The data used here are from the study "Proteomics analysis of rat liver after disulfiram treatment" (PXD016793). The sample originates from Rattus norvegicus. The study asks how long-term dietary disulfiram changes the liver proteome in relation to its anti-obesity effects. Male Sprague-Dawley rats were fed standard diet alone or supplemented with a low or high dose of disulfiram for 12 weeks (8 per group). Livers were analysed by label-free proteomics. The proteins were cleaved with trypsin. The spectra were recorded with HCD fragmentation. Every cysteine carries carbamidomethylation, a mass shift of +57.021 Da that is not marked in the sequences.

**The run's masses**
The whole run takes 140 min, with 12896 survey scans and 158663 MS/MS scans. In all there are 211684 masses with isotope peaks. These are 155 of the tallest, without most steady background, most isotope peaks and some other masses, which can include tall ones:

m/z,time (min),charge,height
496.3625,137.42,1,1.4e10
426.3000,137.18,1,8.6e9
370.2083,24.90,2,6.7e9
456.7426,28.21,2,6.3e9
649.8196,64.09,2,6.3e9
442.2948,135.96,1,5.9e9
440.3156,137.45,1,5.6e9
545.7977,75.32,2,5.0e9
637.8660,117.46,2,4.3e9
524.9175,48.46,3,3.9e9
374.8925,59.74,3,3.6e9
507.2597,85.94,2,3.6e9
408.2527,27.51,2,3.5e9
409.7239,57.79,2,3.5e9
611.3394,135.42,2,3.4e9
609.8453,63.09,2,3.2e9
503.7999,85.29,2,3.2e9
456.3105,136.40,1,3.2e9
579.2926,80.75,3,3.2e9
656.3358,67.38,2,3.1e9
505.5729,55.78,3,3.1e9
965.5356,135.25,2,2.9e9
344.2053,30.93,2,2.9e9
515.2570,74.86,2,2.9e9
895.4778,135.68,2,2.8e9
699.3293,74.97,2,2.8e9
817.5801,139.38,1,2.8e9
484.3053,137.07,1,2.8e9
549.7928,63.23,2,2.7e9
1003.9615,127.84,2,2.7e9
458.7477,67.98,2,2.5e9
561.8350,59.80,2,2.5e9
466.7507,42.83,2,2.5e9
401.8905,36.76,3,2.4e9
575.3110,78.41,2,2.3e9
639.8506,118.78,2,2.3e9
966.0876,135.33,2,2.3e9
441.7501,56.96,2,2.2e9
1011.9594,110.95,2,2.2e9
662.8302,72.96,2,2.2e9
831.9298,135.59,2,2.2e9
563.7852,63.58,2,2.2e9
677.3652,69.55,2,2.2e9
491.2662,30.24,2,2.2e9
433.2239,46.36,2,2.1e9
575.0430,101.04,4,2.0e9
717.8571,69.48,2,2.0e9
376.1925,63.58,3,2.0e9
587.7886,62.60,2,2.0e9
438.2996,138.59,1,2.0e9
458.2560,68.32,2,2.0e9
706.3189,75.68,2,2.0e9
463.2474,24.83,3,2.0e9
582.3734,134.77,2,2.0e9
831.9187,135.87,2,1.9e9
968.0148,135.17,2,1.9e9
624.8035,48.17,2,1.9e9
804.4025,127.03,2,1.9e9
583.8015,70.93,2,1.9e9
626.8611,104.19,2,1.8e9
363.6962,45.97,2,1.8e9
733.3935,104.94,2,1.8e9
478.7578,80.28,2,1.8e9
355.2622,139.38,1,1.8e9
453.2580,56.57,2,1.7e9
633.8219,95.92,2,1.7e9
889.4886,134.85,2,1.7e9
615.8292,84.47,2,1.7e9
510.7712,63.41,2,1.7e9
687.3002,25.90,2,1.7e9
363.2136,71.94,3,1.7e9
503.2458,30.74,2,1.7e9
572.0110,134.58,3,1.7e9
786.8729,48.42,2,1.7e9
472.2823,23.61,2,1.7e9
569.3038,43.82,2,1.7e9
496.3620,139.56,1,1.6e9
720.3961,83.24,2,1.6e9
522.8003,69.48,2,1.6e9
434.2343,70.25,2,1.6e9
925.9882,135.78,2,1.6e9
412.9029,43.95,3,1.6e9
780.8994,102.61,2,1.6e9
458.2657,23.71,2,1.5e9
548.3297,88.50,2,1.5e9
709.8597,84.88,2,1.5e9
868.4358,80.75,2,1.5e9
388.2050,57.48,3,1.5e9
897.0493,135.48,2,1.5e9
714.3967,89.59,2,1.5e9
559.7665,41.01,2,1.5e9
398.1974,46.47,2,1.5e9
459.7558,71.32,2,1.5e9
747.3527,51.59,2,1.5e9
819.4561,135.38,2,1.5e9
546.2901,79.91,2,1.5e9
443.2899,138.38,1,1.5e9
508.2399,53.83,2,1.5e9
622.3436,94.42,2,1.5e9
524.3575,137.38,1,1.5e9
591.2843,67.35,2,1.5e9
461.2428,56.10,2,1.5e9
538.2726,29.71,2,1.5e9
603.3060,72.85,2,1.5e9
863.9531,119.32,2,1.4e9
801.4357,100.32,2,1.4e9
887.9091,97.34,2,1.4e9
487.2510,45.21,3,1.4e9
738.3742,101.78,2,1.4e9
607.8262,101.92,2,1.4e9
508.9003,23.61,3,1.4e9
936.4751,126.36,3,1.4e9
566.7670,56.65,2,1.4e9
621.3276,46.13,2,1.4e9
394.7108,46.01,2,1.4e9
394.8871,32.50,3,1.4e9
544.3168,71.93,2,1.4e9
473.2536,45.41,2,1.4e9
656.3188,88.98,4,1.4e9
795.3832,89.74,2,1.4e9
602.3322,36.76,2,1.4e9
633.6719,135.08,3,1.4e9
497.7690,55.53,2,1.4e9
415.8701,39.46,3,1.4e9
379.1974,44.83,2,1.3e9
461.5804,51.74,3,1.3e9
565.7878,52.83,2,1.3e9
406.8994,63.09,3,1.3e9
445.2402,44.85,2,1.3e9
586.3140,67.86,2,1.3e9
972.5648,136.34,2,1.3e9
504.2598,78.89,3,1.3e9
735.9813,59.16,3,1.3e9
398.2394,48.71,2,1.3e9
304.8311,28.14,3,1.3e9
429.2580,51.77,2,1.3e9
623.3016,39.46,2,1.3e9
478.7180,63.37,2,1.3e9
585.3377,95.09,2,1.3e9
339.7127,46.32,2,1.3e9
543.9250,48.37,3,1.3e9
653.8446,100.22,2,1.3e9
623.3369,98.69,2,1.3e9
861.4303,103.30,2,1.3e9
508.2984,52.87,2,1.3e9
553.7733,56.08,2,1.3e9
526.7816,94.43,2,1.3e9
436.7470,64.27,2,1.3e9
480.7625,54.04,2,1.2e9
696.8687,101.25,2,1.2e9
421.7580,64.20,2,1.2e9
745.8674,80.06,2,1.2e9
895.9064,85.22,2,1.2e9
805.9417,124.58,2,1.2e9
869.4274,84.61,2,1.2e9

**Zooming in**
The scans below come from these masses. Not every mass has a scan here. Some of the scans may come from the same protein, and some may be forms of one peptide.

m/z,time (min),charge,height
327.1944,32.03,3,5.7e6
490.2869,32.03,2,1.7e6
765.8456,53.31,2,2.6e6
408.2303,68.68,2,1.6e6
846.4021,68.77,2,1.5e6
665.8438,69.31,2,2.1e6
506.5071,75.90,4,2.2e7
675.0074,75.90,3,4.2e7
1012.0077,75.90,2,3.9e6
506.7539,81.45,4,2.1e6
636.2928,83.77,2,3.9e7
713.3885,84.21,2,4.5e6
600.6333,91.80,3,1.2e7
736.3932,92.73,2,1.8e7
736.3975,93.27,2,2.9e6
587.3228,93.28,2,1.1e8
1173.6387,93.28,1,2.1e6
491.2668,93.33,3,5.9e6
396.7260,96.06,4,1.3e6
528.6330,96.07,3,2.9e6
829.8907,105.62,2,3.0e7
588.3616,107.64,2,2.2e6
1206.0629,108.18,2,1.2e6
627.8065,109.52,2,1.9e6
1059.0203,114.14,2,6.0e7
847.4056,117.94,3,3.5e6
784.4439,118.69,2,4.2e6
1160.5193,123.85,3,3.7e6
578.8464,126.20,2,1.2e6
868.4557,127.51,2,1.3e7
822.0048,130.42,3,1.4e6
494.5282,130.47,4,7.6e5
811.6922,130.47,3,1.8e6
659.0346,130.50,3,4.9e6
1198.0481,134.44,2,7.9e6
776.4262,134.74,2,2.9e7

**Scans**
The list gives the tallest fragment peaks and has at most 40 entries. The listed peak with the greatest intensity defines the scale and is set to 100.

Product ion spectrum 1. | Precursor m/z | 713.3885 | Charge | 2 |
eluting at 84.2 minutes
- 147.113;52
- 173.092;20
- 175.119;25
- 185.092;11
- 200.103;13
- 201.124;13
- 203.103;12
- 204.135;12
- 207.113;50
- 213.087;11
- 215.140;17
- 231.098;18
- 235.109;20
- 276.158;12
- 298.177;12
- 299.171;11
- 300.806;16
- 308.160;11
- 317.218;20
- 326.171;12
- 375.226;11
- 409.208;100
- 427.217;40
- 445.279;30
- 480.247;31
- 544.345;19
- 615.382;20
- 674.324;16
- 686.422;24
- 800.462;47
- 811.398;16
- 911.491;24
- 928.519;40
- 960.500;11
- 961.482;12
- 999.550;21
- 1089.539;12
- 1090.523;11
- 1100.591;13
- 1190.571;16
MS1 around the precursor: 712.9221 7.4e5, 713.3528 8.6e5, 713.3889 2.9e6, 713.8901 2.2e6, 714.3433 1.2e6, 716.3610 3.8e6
Fragment assignments: {"147.11": "y1", "317.22": "y3", "445.28": "y4", "544.35": "y5", "615.38": "y6", "686.42": "y7", "800.46": "y8", "928.52": "y9", "999.55": "y10", "213.09": "b2", "326.17": "b3", "427.22": "b4", "811.40": "b8", "911.49": "y9-NH3", "308.16": "b3-H2O", "409.21": "b4-H2O", "480.25": "b5-H2O", "185.09": "a2", "298.18": "a3", "173.09": "internal-TA", "200.10": "internal-AQ", "215.14": "internal-TI", "299.17": "internal-AVQ"}
Likeliest peptide: [Gln->pyro-Glu]-QTITAQNAAVQAVK, probability 99%
Protein: MICOS complex subunit Mic60 (Immt, Q3KR86)

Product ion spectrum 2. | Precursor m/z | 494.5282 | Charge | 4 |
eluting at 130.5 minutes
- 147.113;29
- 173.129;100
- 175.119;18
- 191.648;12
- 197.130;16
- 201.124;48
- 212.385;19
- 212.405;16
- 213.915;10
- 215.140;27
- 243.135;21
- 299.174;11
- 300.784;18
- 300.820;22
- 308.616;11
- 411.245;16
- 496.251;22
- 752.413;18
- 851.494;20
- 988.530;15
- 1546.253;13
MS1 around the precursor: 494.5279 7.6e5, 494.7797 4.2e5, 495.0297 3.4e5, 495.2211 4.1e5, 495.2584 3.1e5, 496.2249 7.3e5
Fragment assignments: {"175.12": "y1", "411.25": "y3", "752.41": "y6", "851.49": "y7", "988.53": "y8", "201.12": "b2", "173.13": "a2", "215.14": "internal-LE-CO", "243.14": "internal-LE"}
Likeliest peptide: SLLEAVNFLHVNNIVHR, probability 90%
Protein: Phosphorylase b kinase gamma catalytic chain, liver/testis isoform (Phkg2, P31325)

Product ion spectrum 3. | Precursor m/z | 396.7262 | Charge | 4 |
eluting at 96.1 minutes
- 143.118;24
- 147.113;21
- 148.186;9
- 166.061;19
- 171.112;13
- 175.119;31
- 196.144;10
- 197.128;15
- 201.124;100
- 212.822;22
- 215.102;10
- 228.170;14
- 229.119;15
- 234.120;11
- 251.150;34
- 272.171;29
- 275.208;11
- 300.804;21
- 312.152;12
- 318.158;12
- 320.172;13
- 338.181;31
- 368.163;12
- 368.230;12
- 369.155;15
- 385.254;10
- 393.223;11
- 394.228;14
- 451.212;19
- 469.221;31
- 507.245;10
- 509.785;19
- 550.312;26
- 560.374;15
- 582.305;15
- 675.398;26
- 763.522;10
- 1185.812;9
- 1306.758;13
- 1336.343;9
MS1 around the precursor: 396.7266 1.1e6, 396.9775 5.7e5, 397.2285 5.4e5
Fragment assignments: {"147.11": "y1", "275.21": "y2", "560.37": "y5", "675.40": "y6", "251.15": "b2", "338.18": "b3", "469.22": "b4", "582.31": "b5", "320.17": "b3-H2O", "451.21": "b4-H2O"}
Likeliest peptide: LHSMIVDLDSVVKK, probability 99%
Protein: MICOS complex subunit Mic60 (Immt, Q3KR86)

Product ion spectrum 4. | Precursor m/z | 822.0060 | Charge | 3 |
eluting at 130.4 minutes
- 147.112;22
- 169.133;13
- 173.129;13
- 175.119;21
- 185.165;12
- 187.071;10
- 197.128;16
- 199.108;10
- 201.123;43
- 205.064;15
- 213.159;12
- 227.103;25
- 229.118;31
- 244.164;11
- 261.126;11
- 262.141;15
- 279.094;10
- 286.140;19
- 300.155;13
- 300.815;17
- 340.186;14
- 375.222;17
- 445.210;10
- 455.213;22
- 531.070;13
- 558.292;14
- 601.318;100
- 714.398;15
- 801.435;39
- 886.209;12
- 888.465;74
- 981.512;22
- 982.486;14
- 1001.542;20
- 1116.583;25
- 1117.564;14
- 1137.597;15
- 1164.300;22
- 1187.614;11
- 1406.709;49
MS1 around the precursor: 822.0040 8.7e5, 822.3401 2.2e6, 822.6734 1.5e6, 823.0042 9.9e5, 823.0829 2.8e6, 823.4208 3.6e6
Fragment assignments: {"147.11": "y1", "262.14": "y2", "375.22": "y3", "601.32": "y5", "714.40": "y6", "801.44": "y7", "888.47": "y8", "1001.54": "y9", "1116.58": "y10", "1187.61": "y11", "205.06": "b2", "531.07": "b5", "886.21": "b8", "1164.30": "b10", "173.13": "internal-LS-CO", "187.07": "internal-AD", "199.11": "internal-PE-CO", "201.12": "internal-LS", "227.10": "internal-PE", "229.12": "internal-DL", "300.16": "internal-DLA", "340.19": "internal-LPE", "455.21": "internal-PEID"}
Likeliest peptide: GM[Oxidation]SADPEEYDLADLSSLPEIDK, carrying an iron(III) ion in place of three protons (+52.911 Da) at an undetermined site, probability 90%
Protein: NADPH--cytochrome P450 reductase (Por, P00388)

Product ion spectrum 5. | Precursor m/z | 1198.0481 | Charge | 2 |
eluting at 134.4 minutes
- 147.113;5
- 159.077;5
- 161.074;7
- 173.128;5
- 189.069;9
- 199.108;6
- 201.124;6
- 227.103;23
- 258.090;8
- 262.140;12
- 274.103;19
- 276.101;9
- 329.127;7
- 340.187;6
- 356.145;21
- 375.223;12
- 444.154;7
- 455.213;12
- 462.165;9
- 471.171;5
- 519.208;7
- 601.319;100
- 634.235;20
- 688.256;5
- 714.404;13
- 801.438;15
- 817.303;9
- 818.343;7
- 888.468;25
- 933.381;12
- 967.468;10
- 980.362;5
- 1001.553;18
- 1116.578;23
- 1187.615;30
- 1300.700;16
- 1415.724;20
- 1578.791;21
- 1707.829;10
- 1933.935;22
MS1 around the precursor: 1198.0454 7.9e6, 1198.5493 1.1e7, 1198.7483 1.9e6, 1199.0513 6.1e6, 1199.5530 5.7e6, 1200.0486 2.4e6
Against scan 4, this peptide measures about 68.91 Da lighter. Recurring here: scan 4's y3, y5, y6, y7, y8, y9, y10 and y11. Moved by the same mass: scan 4's b5 to 462.17, b8 to 817.30.
Fragment assignments: {"147.11": "y1", "262.14": "y2", "375.22": "y3", "601.32": "y5", "714.40": "y6", "801.44": "y7", "888.47": "y8", "1001.55": "y9", "1116.58": "y10", "1187.62": "y11", "1300.70": "y12", "1415.72": "y13", "1578.79": "y14", "1707.83": "y15", "1933.94": "y17", "967.47": "y17²⁺", "189.07": "b2", "276.10": "b3", "462.17": "b5", "688.26": "b7", "817.30": "b8", "980.36": "b9", "258.09": "b3-H2O", "329.13": "b4-H2O", "444.15": "b5-H2O", "161.07": "a2", "159.08": "internal-SA", "173.13": "internal-LS-CO", "199.11": "internal-PE-CO", "201.12": "internal-LS", "227.10": "internal-PE", "274.10": "internal-SAD", "340.19": "internal-LPE", "356.15": "internal-PEE", "455.21": "internal-PEID", "471.17": "internal-DPEE", "519.21": "internal-PEEY", "634.24": "internal-PEEYD"}
Likeliest peptide: GMSADPEEYDLADLSSLPEIDK, probability 99%
Protein: NADPH--cytochrome P450 reductase (Por, P00388)

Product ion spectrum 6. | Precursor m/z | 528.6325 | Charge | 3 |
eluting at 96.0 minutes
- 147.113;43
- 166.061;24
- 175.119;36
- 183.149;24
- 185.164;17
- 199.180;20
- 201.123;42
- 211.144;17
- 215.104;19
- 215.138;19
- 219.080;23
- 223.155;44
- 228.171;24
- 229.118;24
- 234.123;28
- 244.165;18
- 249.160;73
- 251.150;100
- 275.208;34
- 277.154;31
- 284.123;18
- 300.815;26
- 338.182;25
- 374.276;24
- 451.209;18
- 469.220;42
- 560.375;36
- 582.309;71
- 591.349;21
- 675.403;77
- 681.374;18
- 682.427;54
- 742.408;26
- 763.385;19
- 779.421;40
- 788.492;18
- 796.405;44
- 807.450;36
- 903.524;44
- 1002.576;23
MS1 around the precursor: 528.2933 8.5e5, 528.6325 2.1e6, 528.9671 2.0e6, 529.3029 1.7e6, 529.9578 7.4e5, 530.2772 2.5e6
Same neutral mass as scan 3, at another charge and at about the same time. Shared peaks include that scan's b2, b3, b4, b5, y1, y2, y5 and y6.
Fragment assignments: {"147.11": "y1", "275.21": "y2", "374.28": "y3", "560.38": "y5", "675.40": "y6", "788.49": "y7", "1002.58": "y9", "251.15": "b2", "338.18": "b3", "469.22": "b4", "582.31": "b5", "681.37": "b6", "796.41": "b7", "451.21": "b4-H2O", "223.16": "a2", "201.12": "internal-DL-CO", "215.10": "internal-VD", "219.08": "internal-SM", "228.17": "internal-VK", "229.12": "internal-DL"}
Likeliest peptide: LHSMIVDLDSVVKK, probability 99%
Protein: MICOS complex subunit Mic60 (Immt, Q3KR86)

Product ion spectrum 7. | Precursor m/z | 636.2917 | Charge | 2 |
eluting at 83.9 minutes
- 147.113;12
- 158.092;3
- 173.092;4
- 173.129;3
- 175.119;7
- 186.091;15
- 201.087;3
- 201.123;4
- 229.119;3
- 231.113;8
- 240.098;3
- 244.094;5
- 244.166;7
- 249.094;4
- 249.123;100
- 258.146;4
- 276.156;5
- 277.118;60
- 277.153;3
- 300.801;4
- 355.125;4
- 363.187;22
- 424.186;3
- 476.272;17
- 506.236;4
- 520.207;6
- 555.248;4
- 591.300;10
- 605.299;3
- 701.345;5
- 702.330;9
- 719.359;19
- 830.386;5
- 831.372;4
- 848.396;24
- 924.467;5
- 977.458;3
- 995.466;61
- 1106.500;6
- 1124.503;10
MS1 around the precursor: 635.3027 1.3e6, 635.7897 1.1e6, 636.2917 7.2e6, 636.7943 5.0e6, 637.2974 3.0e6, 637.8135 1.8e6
Fragment assignments: {"147.11": "y1", "276.16": "y2", "363.19": "y3", "476.27": "y4", "591.30": "y5", "719.36": "y6", "848.40": "y7", "995.47": "y8", "1124.50": "y9", "277.12": "b2", "424.19": "b3", "258.15": "y2-H2O", "701.35": "y6-H2O", "702.33": "y6-NH3", "830.39": "y7-H2O", "831.37": "y7-NH3", "977.46": "y8-H2O", "1106.50": "y9-H2O", "249.12": "a2", "173.13": "internal-LS-CO", "201.12": "internal-LS", "229.12": "internal-DL", "244.09": "internal-QD", "520.21": "internal-FEQD"}
Likeliest peptide: FEFEQDLSEK, probability 99%
Protein: MICOS complex subunit Mic60 (Immt, Q3KR86)

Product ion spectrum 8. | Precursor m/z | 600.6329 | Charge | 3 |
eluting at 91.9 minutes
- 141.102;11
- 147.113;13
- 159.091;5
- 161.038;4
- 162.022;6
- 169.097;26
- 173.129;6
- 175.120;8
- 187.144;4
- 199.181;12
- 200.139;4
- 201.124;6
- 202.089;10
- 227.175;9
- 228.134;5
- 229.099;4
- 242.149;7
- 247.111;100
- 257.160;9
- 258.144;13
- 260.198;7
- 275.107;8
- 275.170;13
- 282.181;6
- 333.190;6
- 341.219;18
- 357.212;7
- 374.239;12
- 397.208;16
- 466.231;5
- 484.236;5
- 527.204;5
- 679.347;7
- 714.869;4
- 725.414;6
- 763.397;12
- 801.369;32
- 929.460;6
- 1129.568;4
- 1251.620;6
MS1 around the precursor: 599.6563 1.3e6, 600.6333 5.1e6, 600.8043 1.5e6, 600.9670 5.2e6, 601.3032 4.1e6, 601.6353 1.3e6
Fragment assignments: none
Likeliest peptide: not identified

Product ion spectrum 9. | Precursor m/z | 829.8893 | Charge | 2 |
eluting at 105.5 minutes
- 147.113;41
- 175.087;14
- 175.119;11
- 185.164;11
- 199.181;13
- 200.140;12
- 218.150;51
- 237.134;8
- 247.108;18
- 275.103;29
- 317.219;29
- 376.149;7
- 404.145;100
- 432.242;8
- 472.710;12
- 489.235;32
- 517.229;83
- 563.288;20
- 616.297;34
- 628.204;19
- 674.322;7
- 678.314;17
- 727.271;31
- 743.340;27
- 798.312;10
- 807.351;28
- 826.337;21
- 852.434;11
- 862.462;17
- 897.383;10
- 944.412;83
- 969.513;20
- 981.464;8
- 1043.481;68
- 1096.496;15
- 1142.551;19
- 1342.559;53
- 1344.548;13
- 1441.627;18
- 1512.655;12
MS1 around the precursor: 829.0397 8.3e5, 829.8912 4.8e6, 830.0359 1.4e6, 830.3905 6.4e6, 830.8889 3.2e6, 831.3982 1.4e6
Fragment assignments: {"147.11": "y1", "218.15": "y2", "317.22": "y3", "432.24": "y4", "563.29": "y5", "678.31": "y6", "807.35": "y7", "944.41": "y8", "472.71": "y8²⁺", "1043.48": "y9", "1142.55": "y10", "275.10": "b2", "404.15": "b3", "517.23": "b4", "616.30": "b5", "852.43": "b7", "981.46": "b8", "1096.50": "b9", "1342.56": "b11", "1441.63": "b12", "1512.66": "b13", "200.14": "y2-H2O", "247.11": "a2", "376.15": "a3", "489.24": "a4", "237.13": "internal-VH"}
Likeliest peptide: [Gln->pyro-Glu]-QYELVVHEDMDVAK, probability 99%
Protein: NADPH--cytochrome P450 reductase (Por, P00388)

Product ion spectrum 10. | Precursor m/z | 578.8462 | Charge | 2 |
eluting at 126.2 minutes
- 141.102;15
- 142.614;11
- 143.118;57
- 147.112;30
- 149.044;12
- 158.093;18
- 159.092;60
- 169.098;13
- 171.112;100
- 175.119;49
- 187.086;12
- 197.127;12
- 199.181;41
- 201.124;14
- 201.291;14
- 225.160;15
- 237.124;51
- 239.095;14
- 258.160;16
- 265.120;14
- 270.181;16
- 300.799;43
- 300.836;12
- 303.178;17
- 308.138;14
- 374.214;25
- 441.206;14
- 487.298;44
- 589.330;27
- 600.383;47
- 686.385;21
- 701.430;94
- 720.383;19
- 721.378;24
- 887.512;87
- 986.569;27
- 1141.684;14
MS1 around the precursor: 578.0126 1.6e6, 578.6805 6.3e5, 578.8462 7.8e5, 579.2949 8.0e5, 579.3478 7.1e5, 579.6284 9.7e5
Fragment assignments: {"175.12": "y1", "303.18": "y3", "374.21": "y4", "487.30": "y5", "600.38": "y6", "701.43": "y7", "887.51": "y8", "986.57": "y9", "171.11": "b2", "270.18": "b3", "158.09": "y1-NH3", "143.12": "a2", "159.09": "imm. W"}
Likeliest peptide: VAVWTILAAGR, probability 99%
Protein: Phosphorylase b kinase gamma catalytic chain, liver/testis isoform (Phkg2, P31325)

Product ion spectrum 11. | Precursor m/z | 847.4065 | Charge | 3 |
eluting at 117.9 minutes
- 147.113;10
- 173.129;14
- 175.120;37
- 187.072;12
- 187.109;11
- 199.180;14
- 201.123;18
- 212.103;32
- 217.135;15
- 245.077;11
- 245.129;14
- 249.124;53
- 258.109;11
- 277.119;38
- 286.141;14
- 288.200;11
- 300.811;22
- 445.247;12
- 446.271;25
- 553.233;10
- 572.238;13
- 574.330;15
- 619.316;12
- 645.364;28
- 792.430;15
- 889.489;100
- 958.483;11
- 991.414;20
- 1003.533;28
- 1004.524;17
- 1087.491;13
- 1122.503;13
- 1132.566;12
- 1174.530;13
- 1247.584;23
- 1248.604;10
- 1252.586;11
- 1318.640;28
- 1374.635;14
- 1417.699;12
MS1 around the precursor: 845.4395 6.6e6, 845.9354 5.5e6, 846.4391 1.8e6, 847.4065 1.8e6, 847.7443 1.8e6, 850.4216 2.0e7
Fragment assignments: {"175.12": "y1", "288.20": "y2", "446.27": "y4", "574.33": "y5", "645.36": "y6", "792.43": "y7", "889.49": "y8", "445.25": "y8²⁺", "1003.53": "y9", "1132.57": "y10", "1247.58": "y11", "1318.64": "y12", "1417.70": "y13", "187.11": "b2", "1122.50": "b12", "572.24": "b7-NH3", "991.41": "b11-H2O", "173.13": "internal-SL-CO", "187.07": "internal-AD", "201.12": "internal-SL", "212.10": "internal-NP", "217.14": "internal-PF-CO", "245.08": "internal-DE", "245.13": "internal-PF", "286.14": "internal-VAD"}
Likeliest peptide: VSNSGGSM[Oxidation]SVSLVADENPFAQSALR isolated at M+1, probability 90%
Protein: Gelsolin (Gsn, Q68FP1)

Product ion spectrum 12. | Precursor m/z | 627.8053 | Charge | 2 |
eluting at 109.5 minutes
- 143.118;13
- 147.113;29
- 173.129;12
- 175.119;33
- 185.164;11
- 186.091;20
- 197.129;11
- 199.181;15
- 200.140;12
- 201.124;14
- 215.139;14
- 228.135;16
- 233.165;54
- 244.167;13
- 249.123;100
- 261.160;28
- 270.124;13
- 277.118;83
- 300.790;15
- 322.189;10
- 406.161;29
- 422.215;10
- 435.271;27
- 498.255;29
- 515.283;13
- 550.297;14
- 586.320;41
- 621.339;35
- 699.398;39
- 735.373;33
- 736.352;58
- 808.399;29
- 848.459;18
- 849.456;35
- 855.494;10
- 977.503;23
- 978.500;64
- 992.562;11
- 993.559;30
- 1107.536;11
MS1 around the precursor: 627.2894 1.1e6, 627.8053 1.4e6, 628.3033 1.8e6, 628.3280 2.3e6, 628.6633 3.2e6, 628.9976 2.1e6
Fragment assignments: none
Likeliest peptide: not identified
Part of the spectrum fits: FEELNADLFR, 2+, precursor 627.31. Ions: y1 175.12, b2 277.12, y2 322.19, b3 406.16, y3 435.27, y4 550.30, y5 621.34, y7 848.46, y8 977.50

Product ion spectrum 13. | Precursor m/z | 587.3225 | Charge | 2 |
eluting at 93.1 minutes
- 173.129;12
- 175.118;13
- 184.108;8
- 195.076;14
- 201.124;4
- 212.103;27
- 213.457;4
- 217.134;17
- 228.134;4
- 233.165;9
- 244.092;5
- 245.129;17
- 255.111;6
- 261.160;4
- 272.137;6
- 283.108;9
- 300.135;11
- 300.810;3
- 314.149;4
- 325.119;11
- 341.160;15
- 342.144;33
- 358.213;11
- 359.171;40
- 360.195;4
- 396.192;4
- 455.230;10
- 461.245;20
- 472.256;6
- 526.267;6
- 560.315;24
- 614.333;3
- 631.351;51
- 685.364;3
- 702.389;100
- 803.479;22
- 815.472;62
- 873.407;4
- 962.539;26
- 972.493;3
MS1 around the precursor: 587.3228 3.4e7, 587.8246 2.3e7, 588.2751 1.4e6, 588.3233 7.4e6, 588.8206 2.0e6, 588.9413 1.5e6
Fragment assignments: {"175.12": "y1", "360.20": "y3", "461.25": "y4", "560.32": "y5", "631.35": "y6", "702.39": "y7", "815.47": "y8", "962.54": "y9", "212.10": "b2", "359.17": "b3", "472.26": "b4", "614.33": "b6", "272.14": "y2-NH3", "685.36": "y7-NH3", "195.08": "b2-NH3", "341.16": "b3-H2O", "342.14": "b3-NH3", "455.23": "b4-NH3", "526.27": "b5-NH3", "184.11": "a2", "173.13": "internal-VT-CO", "201.12": "internal-VT", "217.13": "internal-PF-CO", "233.17": "internal-FL-CO", "245.13": "internal-PF", "261.16": "internal-FL", "358.21": "internal-PFL"}
Likeliest peptide: NPFLAAVTANR, probability 99%
Protein: NADPH--cytochrome P450 reductase (Por, P00388)

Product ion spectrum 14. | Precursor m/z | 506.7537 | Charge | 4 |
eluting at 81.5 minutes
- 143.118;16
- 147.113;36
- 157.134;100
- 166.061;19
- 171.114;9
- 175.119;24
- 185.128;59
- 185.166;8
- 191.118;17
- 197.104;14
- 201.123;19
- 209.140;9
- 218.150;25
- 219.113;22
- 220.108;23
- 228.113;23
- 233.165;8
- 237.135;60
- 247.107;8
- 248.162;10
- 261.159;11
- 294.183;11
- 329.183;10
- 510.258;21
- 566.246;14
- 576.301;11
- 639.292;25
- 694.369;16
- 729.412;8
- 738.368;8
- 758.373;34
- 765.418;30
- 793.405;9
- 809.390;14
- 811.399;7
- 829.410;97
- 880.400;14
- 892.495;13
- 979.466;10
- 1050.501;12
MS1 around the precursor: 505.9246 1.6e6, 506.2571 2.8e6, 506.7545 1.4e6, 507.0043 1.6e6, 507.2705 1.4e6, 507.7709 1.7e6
Fragment assignments: {"147.11": "y1", "218.15": "y2", "510.26": "y4", "639.29": "y5", "738.37": "y6", "237.14": "b2", "201.12": "y2-NH3", "329.18": "y3-H2O", "209.14": "a2"}
Likeliest peptide: VHPN[Deamidated]SVHICAVAVEYEAK, probability 75%
Protein: NADPH--cytochrome P450 reductase (Por, P00388), if the peptide is right

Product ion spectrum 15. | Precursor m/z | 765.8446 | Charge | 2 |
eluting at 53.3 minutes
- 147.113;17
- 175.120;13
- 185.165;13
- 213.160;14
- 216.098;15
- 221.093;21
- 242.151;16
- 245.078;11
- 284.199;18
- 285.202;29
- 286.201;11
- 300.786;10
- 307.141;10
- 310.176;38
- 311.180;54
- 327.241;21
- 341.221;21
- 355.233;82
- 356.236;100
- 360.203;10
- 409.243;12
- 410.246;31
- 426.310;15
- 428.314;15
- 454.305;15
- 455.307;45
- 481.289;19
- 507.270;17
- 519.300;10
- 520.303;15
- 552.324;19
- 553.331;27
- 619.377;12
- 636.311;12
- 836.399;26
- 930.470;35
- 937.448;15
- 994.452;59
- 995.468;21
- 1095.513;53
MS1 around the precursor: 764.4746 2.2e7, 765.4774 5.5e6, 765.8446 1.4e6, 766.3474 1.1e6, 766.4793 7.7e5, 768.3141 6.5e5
Fragment assignments: {"175.12": "y1", "360.20": "y3", "507.27": "y4", "636.31": "y5", "836.40": "y7", "937.45": "y8", "994.45": "y9", "1095.51": "y10", "221.09": "b2"}
Likeliest peptide: YGSQTGTAEEFANR, probability 99%
Protein: NADPH--cytochrome P450 reductase (Por, P00388)

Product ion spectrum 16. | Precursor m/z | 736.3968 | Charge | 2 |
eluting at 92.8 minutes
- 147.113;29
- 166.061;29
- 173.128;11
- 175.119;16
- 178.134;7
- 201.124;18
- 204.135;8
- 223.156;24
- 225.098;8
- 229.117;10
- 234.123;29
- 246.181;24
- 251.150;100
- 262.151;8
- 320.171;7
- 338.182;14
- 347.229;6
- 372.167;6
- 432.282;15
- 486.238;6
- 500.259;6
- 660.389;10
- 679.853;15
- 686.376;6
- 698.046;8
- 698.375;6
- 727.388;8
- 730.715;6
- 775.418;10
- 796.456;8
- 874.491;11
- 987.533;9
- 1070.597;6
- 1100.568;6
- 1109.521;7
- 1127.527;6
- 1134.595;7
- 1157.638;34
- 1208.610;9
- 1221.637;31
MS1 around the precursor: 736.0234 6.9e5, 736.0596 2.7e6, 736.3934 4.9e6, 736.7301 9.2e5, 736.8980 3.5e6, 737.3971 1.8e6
Against scan 6, the neutral mass is about 112.10 Da lighter. The peaks in common include scan 6's b2, b3 and y1.
Fragment assignments: {"147.11": "y1", "246.18": "y2", "432.28": "y4", "660.39": "y6", "775.42": "y7", "874.49": "y8", "1134.60": "y10", "1221.64": "y11", "679.85": "y12²⁺", "251.15": "b2", "338.18": "b3", "1127.53": "b10", "1157.64": "y11-CH4SO", "320.17": "b3-H2O", "1109.52": "b10-H2O", "223.16": "a2", "727.39": "prec-H2O²⁺", "201.12": "internal-DL-CO", "225.10": "internal-HS", "229.12": "internal-DL"}
Likeliest peptide: LHSM[Oxidation]IVDLDSVVK, probability 99%
Protein: MICOS complex subunit Mic60 (Immt, Q3KR86)

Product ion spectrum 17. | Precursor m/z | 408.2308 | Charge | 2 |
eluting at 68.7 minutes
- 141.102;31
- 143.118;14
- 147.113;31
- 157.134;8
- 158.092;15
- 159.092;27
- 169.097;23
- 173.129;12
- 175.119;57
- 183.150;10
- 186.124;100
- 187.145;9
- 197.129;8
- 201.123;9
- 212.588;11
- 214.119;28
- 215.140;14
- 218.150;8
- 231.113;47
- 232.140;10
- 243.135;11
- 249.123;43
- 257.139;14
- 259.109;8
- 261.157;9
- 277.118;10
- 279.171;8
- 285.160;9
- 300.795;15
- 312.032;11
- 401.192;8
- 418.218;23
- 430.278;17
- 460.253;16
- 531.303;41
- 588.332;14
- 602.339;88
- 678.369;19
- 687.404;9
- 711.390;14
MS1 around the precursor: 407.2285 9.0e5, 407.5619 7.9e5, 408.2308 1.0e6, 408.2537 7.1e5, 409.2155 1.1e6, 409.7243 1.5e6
Fragment assignments: {"175.12": "y1", "232.14": "y2", "418.22": "y3", "531.30": "y4", "602.34": "y5", "214.12": "b2", "285.16": "b3", "158.09": "y1-NH3", "401.19": "y3-NH3", "186.12": "a2", "159.09": "imm. W"}
Likeliest peptide: NVAIWGR, probability 99%
Protein: Peroxisomal leader peptide-processing protease (Tysnd1, F7FC90)

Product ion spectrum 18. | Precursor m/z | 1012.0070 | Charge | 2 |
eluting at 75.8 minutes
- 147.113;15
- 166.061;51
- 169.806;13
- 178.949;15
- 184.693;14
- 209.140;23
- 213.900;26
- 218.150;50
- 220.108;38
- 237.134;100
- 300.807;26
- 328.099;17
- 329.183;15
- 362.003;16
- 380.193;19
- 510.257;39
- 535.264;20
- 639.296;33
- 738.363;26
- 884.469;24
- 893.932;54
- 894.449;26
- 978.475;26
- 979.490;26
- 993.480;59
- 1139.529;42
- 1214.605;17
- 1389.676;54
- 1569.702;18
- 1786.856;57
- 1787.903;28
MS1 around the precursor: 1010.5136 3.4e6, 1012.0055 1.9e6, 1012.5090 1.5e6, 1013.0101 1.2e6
Fragment assignments: {"147.11": "y1", "218.15": "y2", "510.26": "y4", "639.30": "y5", "738.36": "y6", "979.49": "y9", "1139.53": "y10", "1389.68": "y12", "1786.86": "y16", "893.93": "y16²⁺", "237.13": "b2", "535.26": "b5", "884.47": "b8", "1214.61": "b11", "329.18": "y3-H2O", "209.14": "a2"}
Likeliest peptide: VHPNSVHICAVAVEYEAK, probability 99%
Protein: NADPH--cytochrome P450 reductase (Por, P00388)

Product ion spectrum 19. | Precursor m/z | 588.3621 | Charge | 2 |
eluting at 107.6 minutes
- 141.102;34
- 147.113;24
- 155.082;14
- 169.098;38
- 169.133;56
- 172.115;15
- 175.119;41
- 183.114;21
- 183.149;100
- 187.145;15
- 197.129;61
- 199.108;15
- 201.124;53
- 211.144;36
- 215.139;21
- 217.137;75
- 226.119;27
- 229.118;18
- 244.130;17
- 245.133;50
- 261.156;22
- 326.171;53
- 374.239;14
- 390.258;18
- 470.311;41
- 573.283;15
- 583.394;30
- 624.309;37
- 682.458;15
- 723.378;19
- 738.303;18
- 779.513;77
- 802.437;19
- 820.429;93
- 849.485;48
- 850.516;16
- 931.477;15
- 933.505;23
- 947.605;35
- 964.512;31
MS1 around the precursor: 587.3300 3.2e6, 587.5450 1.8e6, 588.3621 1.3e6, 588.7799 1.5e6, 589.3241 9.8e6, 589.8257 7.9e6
Fragment assignments: {"175.12": "y1", "470.31": "y4", "583.39": "y5", "682.46": "y6", "779.51": "y7", "390.26": "y7²⁺", "947.61": "y9", "229.12": "b2", "326.17": "b3", "201.12": "a2"}
Likeliest peptide: EVPAPVLPVVR, probability 99%
Protein: Ubiquitin carboxyl-terminal hydrolase 39 (Usp39, A6IAA2)

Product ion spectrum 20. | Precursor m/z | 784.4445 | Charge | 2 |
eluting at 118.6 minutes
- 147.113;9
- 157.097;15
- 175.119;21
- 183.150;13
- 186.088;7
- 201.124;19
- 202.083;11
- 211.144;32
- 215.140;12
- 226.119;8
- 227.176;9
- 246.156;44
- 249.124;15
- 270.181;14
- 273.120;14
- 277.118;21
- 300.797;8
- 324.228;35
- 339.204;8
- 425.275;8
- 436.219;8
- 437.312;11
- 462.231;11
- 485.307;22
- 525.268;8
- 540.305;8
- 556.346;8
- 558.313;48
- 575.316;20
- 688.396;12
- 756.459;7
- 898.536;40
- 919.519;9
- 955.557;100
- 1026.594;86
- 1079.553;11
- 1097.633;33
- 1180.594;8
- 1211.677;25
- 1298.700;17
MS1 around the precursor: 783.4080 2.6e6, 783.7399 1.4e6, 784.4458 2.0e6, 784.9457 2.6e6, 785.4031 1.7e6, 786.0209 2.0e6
Fragment assignments: {"175.12": "y1", "246.16": "y2", "462.23": "y4", "575.32": "y5", "688.40": "y6", "898.54": "y8", "955.56": "y9", "1026.59": "y10", "1097.63": "y11", "1211.68": "y12", "1298.70": "y13", "157.10": "b2", "270.18": "b3", "339.20": "b4-H2O", "525.27": "b6-NH3", "183.15": "internal-PL-CO", "186.09": "internal-NA", "201.12": "internal-LS", "202.08": "internal-SN", "211.14": "internal-PL", "215.14": "internal-LT", "226.12": "internal-AGP", "227.18": "internal-LL", "273.12": "internal-SNA", "324.23": "internal-PLL", "437.31": "internal-PLLL"}
Likeliest peptide: GVLSNAAGPLLLTDAR, probability 99%
Protein: Peroxisomal leader peptide-processing protease (Tysnd1, F7FC90)
Likely interfering peptide: FELTCYSLAPQIK, 2+, precursor 785.41. Ions: y1 147.11, b2 277.12, y4 485.31, y5 556.35, y7 756.46, y9 1079.55

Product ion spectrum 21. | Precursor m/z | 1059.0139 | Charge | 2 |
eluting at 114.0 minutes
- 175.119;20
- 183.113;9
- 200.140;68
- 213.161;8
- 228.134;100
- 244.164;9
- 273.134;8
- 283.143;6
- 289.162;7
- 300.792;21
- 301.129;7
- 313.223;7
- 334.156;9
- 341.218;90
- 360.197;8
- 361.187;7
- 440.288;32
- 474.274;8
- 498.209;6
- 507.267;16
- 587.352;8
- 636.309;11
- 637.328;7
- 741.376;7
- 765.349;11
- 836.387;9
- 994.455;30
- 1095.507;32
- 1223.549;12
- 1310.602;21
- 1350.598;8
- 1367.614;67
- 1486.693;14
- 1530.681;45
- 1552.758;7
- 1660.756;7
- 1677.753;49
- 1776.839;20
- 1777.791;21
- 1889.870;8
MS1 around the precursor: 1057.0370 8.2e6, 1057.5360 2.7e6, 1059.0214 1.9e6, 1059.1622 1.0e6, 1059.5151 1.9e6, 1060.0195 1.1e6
Relative to scan 15, the neutral mass is about 586.34 Da heavier. Recurring here: scan 15's y1, y3, y4, y5, y7, y9 and y10.
Fragment assignments: {"175.12": "y1", "289.16": "y2", "360.20": "y3", "507.27": "y4", "636.31": "y5", "765.35": "y6", "836.39": "y7", "994.46": "y9", "1095.51": "y10", "1223.55": "y11", "1310.60": "y12", "1367.61": "y13", "1530.68": "y14", "1677.75": "y15", "1776.84": "y16", "228.13": "b2", "341.22": "b3", "440.29": "b4", "587.35": "b5", "1350.60": "y13-NH3", "200.14": "a2", "313.22": "a3", "213.16": "internal-IV"}
Likeliest peptide: NIIVFYGSQTGTAEEFANR, probability 90%
Protein: NADPH--cytochrome P450 reductase (Por, P00388)

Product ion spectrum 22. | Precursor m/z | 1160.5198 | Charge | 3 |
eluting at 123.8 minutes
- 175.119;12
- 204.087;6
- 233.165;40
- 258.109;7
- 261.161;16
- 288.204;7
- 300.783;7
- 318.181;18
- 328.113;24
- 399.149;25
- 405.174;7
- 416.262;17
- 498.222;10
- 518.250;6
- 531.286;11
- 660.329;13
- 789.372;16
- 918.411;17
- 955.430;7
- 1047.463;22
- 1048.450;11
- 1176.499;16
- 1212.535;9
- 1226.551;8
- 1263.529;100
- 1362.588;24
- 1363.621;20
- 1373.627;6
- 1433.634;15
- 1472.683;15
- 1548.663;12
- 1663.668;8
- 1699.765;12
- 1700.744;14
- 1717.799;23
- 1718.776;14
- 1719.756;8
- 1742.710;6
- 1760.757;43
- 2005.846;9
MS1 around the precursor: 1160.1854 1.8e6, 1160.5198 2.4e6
Fragment assignments: {"175.12": "y1", "288.20": "y2", "416.26": "y3", "531.29": "y4", "789.37": "y6", "918.41": "y7", "1047.46": "y8", "1176.50": "y9", "1263.53": "y10", "1362.59": "y11", "1433.63": "y12", "1548.66": "y13", "1663.67": "y14", "1760.76": "y15", "2005.85": "y18", "261.16": "b2", "318.18": "b3", "660.33": "b7", "1226.55": "b11", "1373.63": "b12", "1472.68": "b13", "1717.80": "b16", "1742.71": "y15-H2O", "1699.77": "b16-H2O", "1700.74": "b16-NH3", "233.17": "a2", "258.11": "internal-GAE", "328.11": "internal-PDD", "399.15": "internal-APDD", "405.17": "internal-FGAE", "498.22": "internal-PDDAV"}
Likeliest peptide: LFGAEAADQWHFVSSAPDDAVSEEEEEDQLR isolated at M+2, probability 99%
Protein: Peroxisomal leader peptide-processing protease (Tysnd1, F7FC90)

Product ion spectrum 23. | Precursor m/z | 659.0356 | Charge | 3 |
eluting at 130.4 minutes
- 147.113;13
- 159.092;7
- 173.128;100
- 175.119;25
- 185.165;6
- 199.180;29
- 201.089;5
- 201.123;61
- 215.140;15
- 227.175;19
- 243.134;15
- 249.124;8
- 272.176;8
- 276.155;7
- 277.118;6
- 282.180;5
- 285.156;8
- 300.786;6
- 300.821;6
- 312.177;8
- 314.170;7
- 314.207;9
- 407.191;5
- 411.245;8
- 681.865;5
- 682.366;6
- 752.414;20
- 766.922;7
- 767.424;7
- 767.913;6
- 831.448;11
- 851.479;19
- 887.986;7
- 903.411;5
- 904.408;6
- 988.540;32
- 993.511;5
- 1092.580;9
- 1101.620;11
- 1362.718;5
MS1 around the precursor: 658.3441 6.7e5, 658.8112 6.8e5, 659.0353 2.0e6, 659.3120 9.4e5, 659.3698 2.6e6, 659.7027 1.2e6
The same neutral mass as scan 2, in a different charge state and at about the same time. Shared peaks include that scan's b2, y1, y3, y6, y7 and y8.
Fragment assignments: {"175.12": "y1", "312.18": "y2", "411.25": "y3", "752.41": "y6", "851.48": "y7", "988.54": "y8", "1101.62": "y9", "1362.72": "y11", "681.87": "y11²⁺", "766.92": "y13²⁺", "831.45": "y14²⁺", "887.99": "y15²⁺", "201.12": "b2", "314.21": "b3", "173.13": "a2", "199.18": "internal-LL-CO", "215.14": "internal-LE-CO", "227.18": "internal-LL", "243.13": "internal-LE", "285.16": "internal-AVN", "314.17": "internal-LEA", "682.37": "y11²⁺ isotope", "767.42": "y13²⁺ isotope"}
Likeliest peptide: SLLEAVNFLHVNNIVHR, probability 99%
Protein: Phosphorylase b kinase gamma catalytic chain, liver/testis isoform (Phkg2, P31325)

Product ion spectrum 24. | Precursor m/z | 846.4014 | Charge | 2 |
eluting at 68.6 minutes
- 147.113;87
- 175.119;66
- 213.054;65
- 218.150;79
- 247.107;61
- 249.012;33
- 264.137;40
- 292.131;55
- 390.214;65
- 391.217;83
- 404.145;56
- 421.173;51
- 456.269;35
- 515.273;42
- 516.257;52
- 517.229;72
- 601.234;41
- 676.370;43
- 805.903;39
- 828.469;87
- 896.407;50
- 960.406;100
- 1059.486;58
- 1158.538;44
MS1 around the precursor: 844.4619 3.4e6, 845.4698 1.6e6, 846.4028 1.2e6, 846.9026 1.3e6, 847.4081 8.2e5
Fragment assignments: {"147.11": "y1", "218.15": "y2", "960.41": "y8", "1059.49": "y9", "1158.54": "y10", "292.13": "b2", "421.17": "b3", "896.41": "y8-CH4SO", "404.15": "b3-NH3", "517.23": "b4-NH3", "264.14": "a2"}
Likeliest peptide: QYELVVHEDM[Oxidation]DVAK, probability 99%
Protein: NADPH--cytochrome P450 reductase (Por, P00388)

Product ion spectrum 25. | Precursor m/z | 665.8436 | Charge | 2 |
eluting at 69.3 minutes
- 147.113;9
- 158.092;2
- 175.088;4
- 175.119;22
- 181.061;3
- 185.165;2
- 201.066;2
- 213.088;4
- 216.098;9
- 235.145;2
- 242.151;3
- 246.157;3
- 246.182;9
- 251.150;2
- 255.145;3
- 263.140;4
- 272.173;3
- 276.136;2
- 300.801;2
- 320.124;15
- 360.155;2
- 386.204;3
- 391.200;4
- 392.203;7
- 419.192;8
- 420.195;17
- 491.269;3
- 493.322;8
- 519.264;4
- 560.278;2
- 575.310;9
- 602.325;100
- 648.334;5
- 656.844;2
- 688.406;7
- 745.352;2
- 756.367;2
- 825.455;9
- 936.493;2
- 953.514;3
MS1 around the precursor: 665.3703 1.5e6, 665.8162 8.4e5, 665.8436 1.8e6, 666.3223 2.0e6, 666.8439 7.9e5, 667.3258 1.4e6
Fragment assignments: {"175.12": "y1", "246.16": "y2", "575.31": "y5", "688.41": "y6", "825.46": "y7", "953.51": "y8", "756.37": "b6", "158.09": "y1-NH3", "936.49": "y8-NH3", "213.09": "b2-H2O", "360.16": "b3-H2O", "656.84": "prec-H2O²⁺"}
Likeliest peptide: ETFQHLSEIAR, probability 99%
Protein: D-aspartate oxidase (Ddo, D3ZDM7)

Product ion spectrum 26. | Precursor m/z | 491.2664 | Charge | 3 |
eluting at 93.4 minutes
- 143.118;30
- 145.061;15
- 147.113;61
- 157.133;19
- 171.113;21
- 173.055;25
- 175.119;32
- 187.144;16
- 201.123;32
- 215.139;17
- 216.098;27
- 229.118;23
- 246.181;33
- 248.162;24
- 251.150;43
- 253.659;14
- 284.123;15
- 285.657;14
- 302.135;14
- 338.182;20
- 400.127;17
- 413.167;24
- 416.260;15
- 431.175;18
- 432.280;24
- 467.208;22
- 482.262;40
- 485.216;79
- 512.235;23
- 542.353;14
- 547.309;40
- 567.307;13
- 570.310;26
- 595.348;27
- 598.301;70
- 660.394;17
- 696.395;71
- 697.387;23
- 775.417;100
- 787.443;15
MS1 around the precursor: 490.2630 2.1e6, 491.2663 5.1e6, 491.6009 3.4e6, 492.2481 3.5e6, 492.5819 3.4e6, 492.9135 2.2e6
The same neutral mass as scan 16, in a different charge state. Recurring here: scan 16's b2, b3, y1, y2, y4, y6 and y7.
Fragment assignments: {"147.11": "y1", "246.18": "y2", "432.28": "y4", "547.31": "y5", "660.39": "y6", "775.42": "y7", "251.15": "b2", "338.18": "b3", "485.22": "b4", "598.30": "b5", "467.21": "b4-H2O", "570.31": "a5", "201.12": "internal-DL-CO", "229.12": "internal-DL", "284.12": "internal-DSV-H2O", "302.14": "internal-DSV", "431.18": "internal-DLDS"}
Likeliest peptide: LHSM[Oxidation]IVDLDSVVK, probability 99%
Protein: MICOS complex subunit Mic60 (Immt, Q3KR86)

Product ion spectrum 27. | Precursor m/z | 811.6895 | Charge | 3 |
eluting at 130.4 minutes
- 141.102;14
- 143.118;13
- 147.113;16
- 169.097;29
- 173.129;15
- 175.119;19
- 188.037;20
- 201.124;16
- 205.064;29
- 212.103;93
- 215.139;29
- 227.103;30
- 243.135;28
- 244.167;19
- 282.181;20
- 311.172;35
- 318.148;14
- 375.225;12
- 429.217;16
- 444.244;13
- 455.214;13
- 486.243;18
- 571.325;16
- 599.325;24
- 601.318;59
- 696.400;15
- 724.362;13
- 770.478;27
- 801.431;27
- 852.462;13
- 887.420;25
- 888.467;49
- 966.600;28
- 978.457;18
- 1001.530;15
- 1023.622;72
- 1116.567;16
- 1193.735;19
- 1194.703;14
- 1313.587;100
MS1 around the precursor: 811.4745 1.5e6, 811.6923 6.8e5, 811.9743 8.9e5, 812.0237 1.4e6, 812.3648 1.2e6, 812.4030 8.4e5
Fragment assignments: {"147.11": "y1", "375.23": "y3", "601.32": "y5", "801.43": "y7", "888.47": "y8", "1116.57": "y10", "978.46": "y17²⁺", "205.06": "b2", "696.40": "y6-H2O", "455.21": "internal-PEID"}
Likeliest peptide: GM[Oxidation]SADPEEYDLADLSSLPEIDK, carrying a sodium ion in place of a proton (+21.982 Da) at an undetermined site, probability 40%
Protein: NADPH--cytochrome P450 reductase (Por, P00388), if the peptide is right

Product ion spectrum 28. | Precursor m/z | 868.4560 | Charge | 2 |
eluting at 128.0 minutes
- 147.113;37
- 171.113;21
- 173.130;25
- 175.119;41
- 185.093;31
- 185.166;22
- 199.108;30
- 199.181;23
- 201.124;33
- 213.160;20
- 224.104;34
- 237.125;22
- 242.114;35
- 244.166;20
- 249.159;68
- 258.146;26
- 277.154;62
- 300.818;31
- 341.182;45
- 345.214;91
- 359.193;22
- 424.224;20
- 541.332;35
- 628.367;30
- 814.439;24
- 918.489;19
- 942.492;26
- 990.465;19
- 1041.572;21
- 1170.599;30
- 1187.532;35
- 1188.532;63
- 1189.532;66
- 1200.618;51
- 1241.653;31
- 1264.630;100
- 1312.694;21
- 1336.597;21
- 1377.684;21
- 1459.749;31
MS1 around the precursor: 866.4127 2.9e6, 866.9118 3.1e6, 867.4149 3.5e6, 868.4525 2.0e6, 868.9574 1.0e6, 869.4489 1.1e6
Fragment assignments: {"147.11": "y1", "345.21": "y3", "541.33": "y5", "628.37": "y6", "814.44": "y7", "942.49": "y8", "1041.57": "y9", "1170.60": "y10", "1241.65": "y11", "1312.69": "y12", "1459.75": "y13", "277.15": "b2", "424.22": "b3", "249.16": "a2"}
Likeliest peptide: YIFAAEVQWSPVPTK, probability 99%
Protein: Beta,beta-carotene 15,15'-dioxygenase (Bco1, Q91XT5)

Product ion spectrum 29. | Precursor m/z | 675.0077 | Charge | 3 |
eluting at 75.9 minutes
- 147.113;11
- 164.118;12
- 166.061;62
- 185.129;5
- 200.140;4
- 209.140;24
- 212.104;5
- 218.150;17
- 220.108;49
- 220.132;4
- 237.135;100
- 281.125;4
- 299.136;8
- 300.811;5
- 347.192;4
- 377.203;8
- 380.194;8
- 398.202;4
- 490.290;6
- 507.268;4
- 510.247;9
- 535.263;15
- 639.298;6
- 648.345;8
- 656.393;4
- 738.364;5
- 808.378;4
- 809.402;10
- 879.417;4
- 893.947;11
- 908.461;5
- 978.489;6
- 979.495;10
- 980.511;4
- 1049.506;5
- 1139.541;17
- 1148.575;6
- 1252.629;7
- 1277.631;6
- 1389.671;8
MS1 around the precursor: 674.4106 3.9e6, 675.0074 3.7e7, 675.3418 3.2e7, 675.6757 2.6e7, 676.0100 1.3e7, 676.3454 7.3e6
Same neutral mass as scan 18, in a different charge state and at about the same time. Recurring here: scan 18's y1, y2, y5, y6, y9, y10, y12 and y16²⁺.
Fragment assignments: {"147.11": "y1", "218.15": "y2", "347.19": "y3", "639.30": "y5", "738.36": "y6", "809.40": "y7", "908.46": "y8", "979.50": "y9", "1139.54": "y10", "1252.63": "y11", "1389.67": "y12", "893.95": "y16²⁺", "237.14": "b2", "535.26": "b5", "200.14": "y2-H2O", "209.14": "a2", "507.27": "a5", "212.10": "internal-PN", "281.13": "internal-PNS-H2O", "299.14": "internal-PNS", "398.20": "internal-PNSV", "510.25": "internal-VHIC", "648.35": "internal-PNSVHI"}
Likeliest peptide: VHPNSVHICAVAVEYEAK, probability 99%
Protein: NADPH--cytochrome P450 reductase (Por, P00388)

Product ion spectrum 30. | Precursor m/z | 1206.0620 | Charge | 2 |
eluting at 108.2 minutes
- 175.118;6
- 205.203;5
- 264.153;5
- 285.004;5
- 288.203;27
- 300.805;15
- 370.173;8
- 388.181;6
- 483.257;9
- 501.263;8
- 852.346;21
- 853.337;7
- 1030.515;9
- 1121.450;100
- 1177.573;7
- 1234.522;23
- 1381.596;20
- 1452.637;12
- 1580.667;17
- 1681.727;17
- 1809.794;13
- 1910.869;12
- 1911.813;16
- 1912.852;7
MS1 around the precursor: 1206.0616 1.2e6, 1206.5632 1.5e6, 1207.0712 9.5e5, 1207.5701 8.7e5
Fragment assignments: {"175.12": "y1", "288.20": "y2", "852.35": "y7", "1121.45": "y10", "1234.52": "y11", "1381.60": "y12", "1452.64": "y13", "1580.67": "y15", "1681.73": "y16", "1809.79": "y17", "1910.87": "y18", "388.18": "b5", "501.26": "b6", "1030.52": "b12", "1177.57": "b13", "370.17": "b5-H2O", "483.26": "b6-H2O"}
Likeliest peptide: TGSAALTQTGAAFLPGDSCSDDLR, probability 90%
Protein: Peroxisomal leader peptide-processing protease (Tysnd1, F7FC90)

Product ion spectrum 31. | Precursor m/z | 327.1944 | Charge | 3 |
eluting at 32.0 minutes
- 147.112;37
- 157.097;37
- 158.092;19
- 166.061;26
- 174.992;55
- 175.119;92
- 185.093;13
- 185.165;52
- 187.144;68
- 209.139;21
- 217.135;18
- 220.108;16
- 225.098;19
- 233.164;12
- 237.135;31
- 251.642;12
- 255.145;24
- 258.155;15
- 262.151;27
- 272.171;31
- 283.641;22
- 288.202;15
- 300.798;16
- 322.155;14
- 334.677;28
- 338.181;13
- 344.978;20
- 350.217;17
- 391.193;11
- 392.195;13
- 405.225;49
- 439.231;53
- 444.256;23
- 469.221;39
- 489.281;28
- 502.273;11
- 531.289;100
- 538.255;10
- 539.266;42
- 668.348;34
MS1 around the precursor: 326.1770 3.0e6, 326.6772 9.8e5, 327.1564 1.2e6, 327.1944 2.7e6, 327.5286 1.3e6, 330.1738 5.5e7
Fragment assignments: {"175.12": "y1", "272.17": "y2", "444.26": "y4", "531.29": "y5", "668.35": "y6", "334.68": "y6²⁺", "158.09": "y1-NH3", "255.15": "y2-NH3", "185.17": "a2", "350.22": "internal-LVH"}
Likeliest peptide: VLVHSATPR, probability 99%
Protein: Peroxisomal leader peptide-processing protease (Tysnd1, F7FC90)

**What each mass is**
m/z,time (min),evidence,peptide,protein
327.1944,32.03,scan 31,VLVHSATPR,Tysnd1
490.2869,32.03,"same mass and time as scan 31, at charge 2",VLVHSATPR,Tysnd1
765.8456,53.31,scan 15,YGSQTGTAEEFANR,Por
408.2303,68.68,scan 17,NVAIWGR,Tysnd1
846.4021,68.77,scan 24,QYELVVHEDM[Oxidation]DVAK,Por
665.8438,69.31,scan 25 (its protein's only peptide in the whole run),ETFQHLSEIAR,Ddo (rests on one peptide)
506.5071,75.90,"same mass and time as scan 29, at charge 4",VHPNSVHICAVAVEYEAK,Por
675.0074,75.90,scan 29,VHPNSVHICAVAVEYEAK,Por
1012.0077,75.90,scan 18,VHPNSVHICAVAVEYEAK,Por
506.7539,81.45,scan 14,VHPN[Deamidated]SVHICAVAVEYEAK (uncertain),"Por, if the peptide is right"
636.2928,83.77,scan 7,FEFEQDLSEK,Immt
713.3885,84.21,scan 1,[Gln->pyro-Glu]-QTITAQNAAVQAVK,Immt
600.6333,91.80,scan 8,unknown,-
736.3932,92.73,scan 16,LHSM[Oxidation]IVDLDSVVK,Immt
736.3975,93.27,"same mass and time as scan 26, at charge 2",LHSM[Oxidation]IVDLDSVVK,Immt
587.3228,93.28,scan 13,NPFLAAVTANR,Por
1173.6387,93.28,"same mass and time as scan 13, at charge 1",NPFLAAVTANR,Por
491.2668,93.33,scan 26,LHSM[Oxidation]IVDLDSVVK,Immt
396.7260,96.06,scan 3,LHSMIVDLDSVVKK,Immt
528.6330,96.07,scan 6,LHSMIVDLDSVVKK,Immt
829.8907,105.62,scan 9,[Gln->pyro-Glu]-QYELVVHEDMDVAK,Por
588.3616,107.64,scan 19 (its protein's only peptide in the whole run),EVPAPVLPVVR,Usp39 (rests on one peptide)
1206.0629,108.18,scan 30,TGSAALTQTGAAFLPGDSCSDDLR,Tysnd1
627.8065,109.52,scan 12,unknown,-
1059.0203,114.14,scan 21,NIIVFYGSQTGTAEEFANR,Por
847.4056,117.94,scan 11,VSNSGGSM[Oxidation]SVSLVADENPFAQSALR isolated at M+1,Gsn
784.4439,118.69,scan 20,GVLSNAAGPLLLTDAR,Tysnd1
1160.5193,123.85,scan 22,LFGAEAADQWHFVSSAPDDAVSEEEEEDQLR isolated at M+2,Tysnd1
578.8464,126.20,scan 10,VAVWTILAAGR,Phkg2
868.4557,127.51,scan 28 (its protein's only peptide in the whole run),YIFAAEVQWSPVPTK,Bco1 (rests on one peptide)
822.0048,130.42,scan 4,"GM[Oxidation]SADPEEYDLADLSSLPEIDK, carrying an iron(III) ion in place of three protons (+52.911 Da) at an undetermined site",Por
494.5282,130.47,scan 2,SLLEAVNFLHVNNIVHR,Phkg2
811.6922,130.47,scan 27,"GM[Oxidation]SADPEEYDLADLSSLPEIDK and a sodium ion in place of a proton (+21.982 Da), position not fixed by the fragments (only a guess)","Por, if the peptide is right"
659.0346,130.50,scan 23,SLLEAVNFLHVNNIVHR,Phkg2
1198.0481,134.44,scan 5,GMSADPEEYDLADLSSLPEIDK,Por
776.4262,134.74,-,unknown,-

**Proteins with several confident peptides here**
- Scans 1, 3, 6, 7, 16 and 26: 4 peptides of MICOS complex subunit Mic60 (Immt, Q3KR86). These scans cover residues 189-202, 283-296 and 459-468 of its 609 residues.
- Scans 2, 10 and 23: 2 peptides of Phosphorylase b kinase gamma catalytic chain, liver/testis isoform (Phkg2, P31325). These scans cover residues 136-152 and 310-320 of its 406 residues.
- Scans 4, 5, 9, 13, 15, 18, 21, 24 and 29: 6 peptides of NADPH--cytochrome P450 reductase (Por, P00388). These scans cover residues 79-97, 109-130, 244-257, 280-290 and 464-481 of its 678 residues. Scans 14 and 27 may belong here too.
- Scans 17, 20, 22, 30 and 31: 5 peptides of Peroxisomal leader peptide-processing protease (Tysnd1, F7FC90). These scans cover residues 59-82, 152-182, 242-257 and 382-397 of its 567 residues.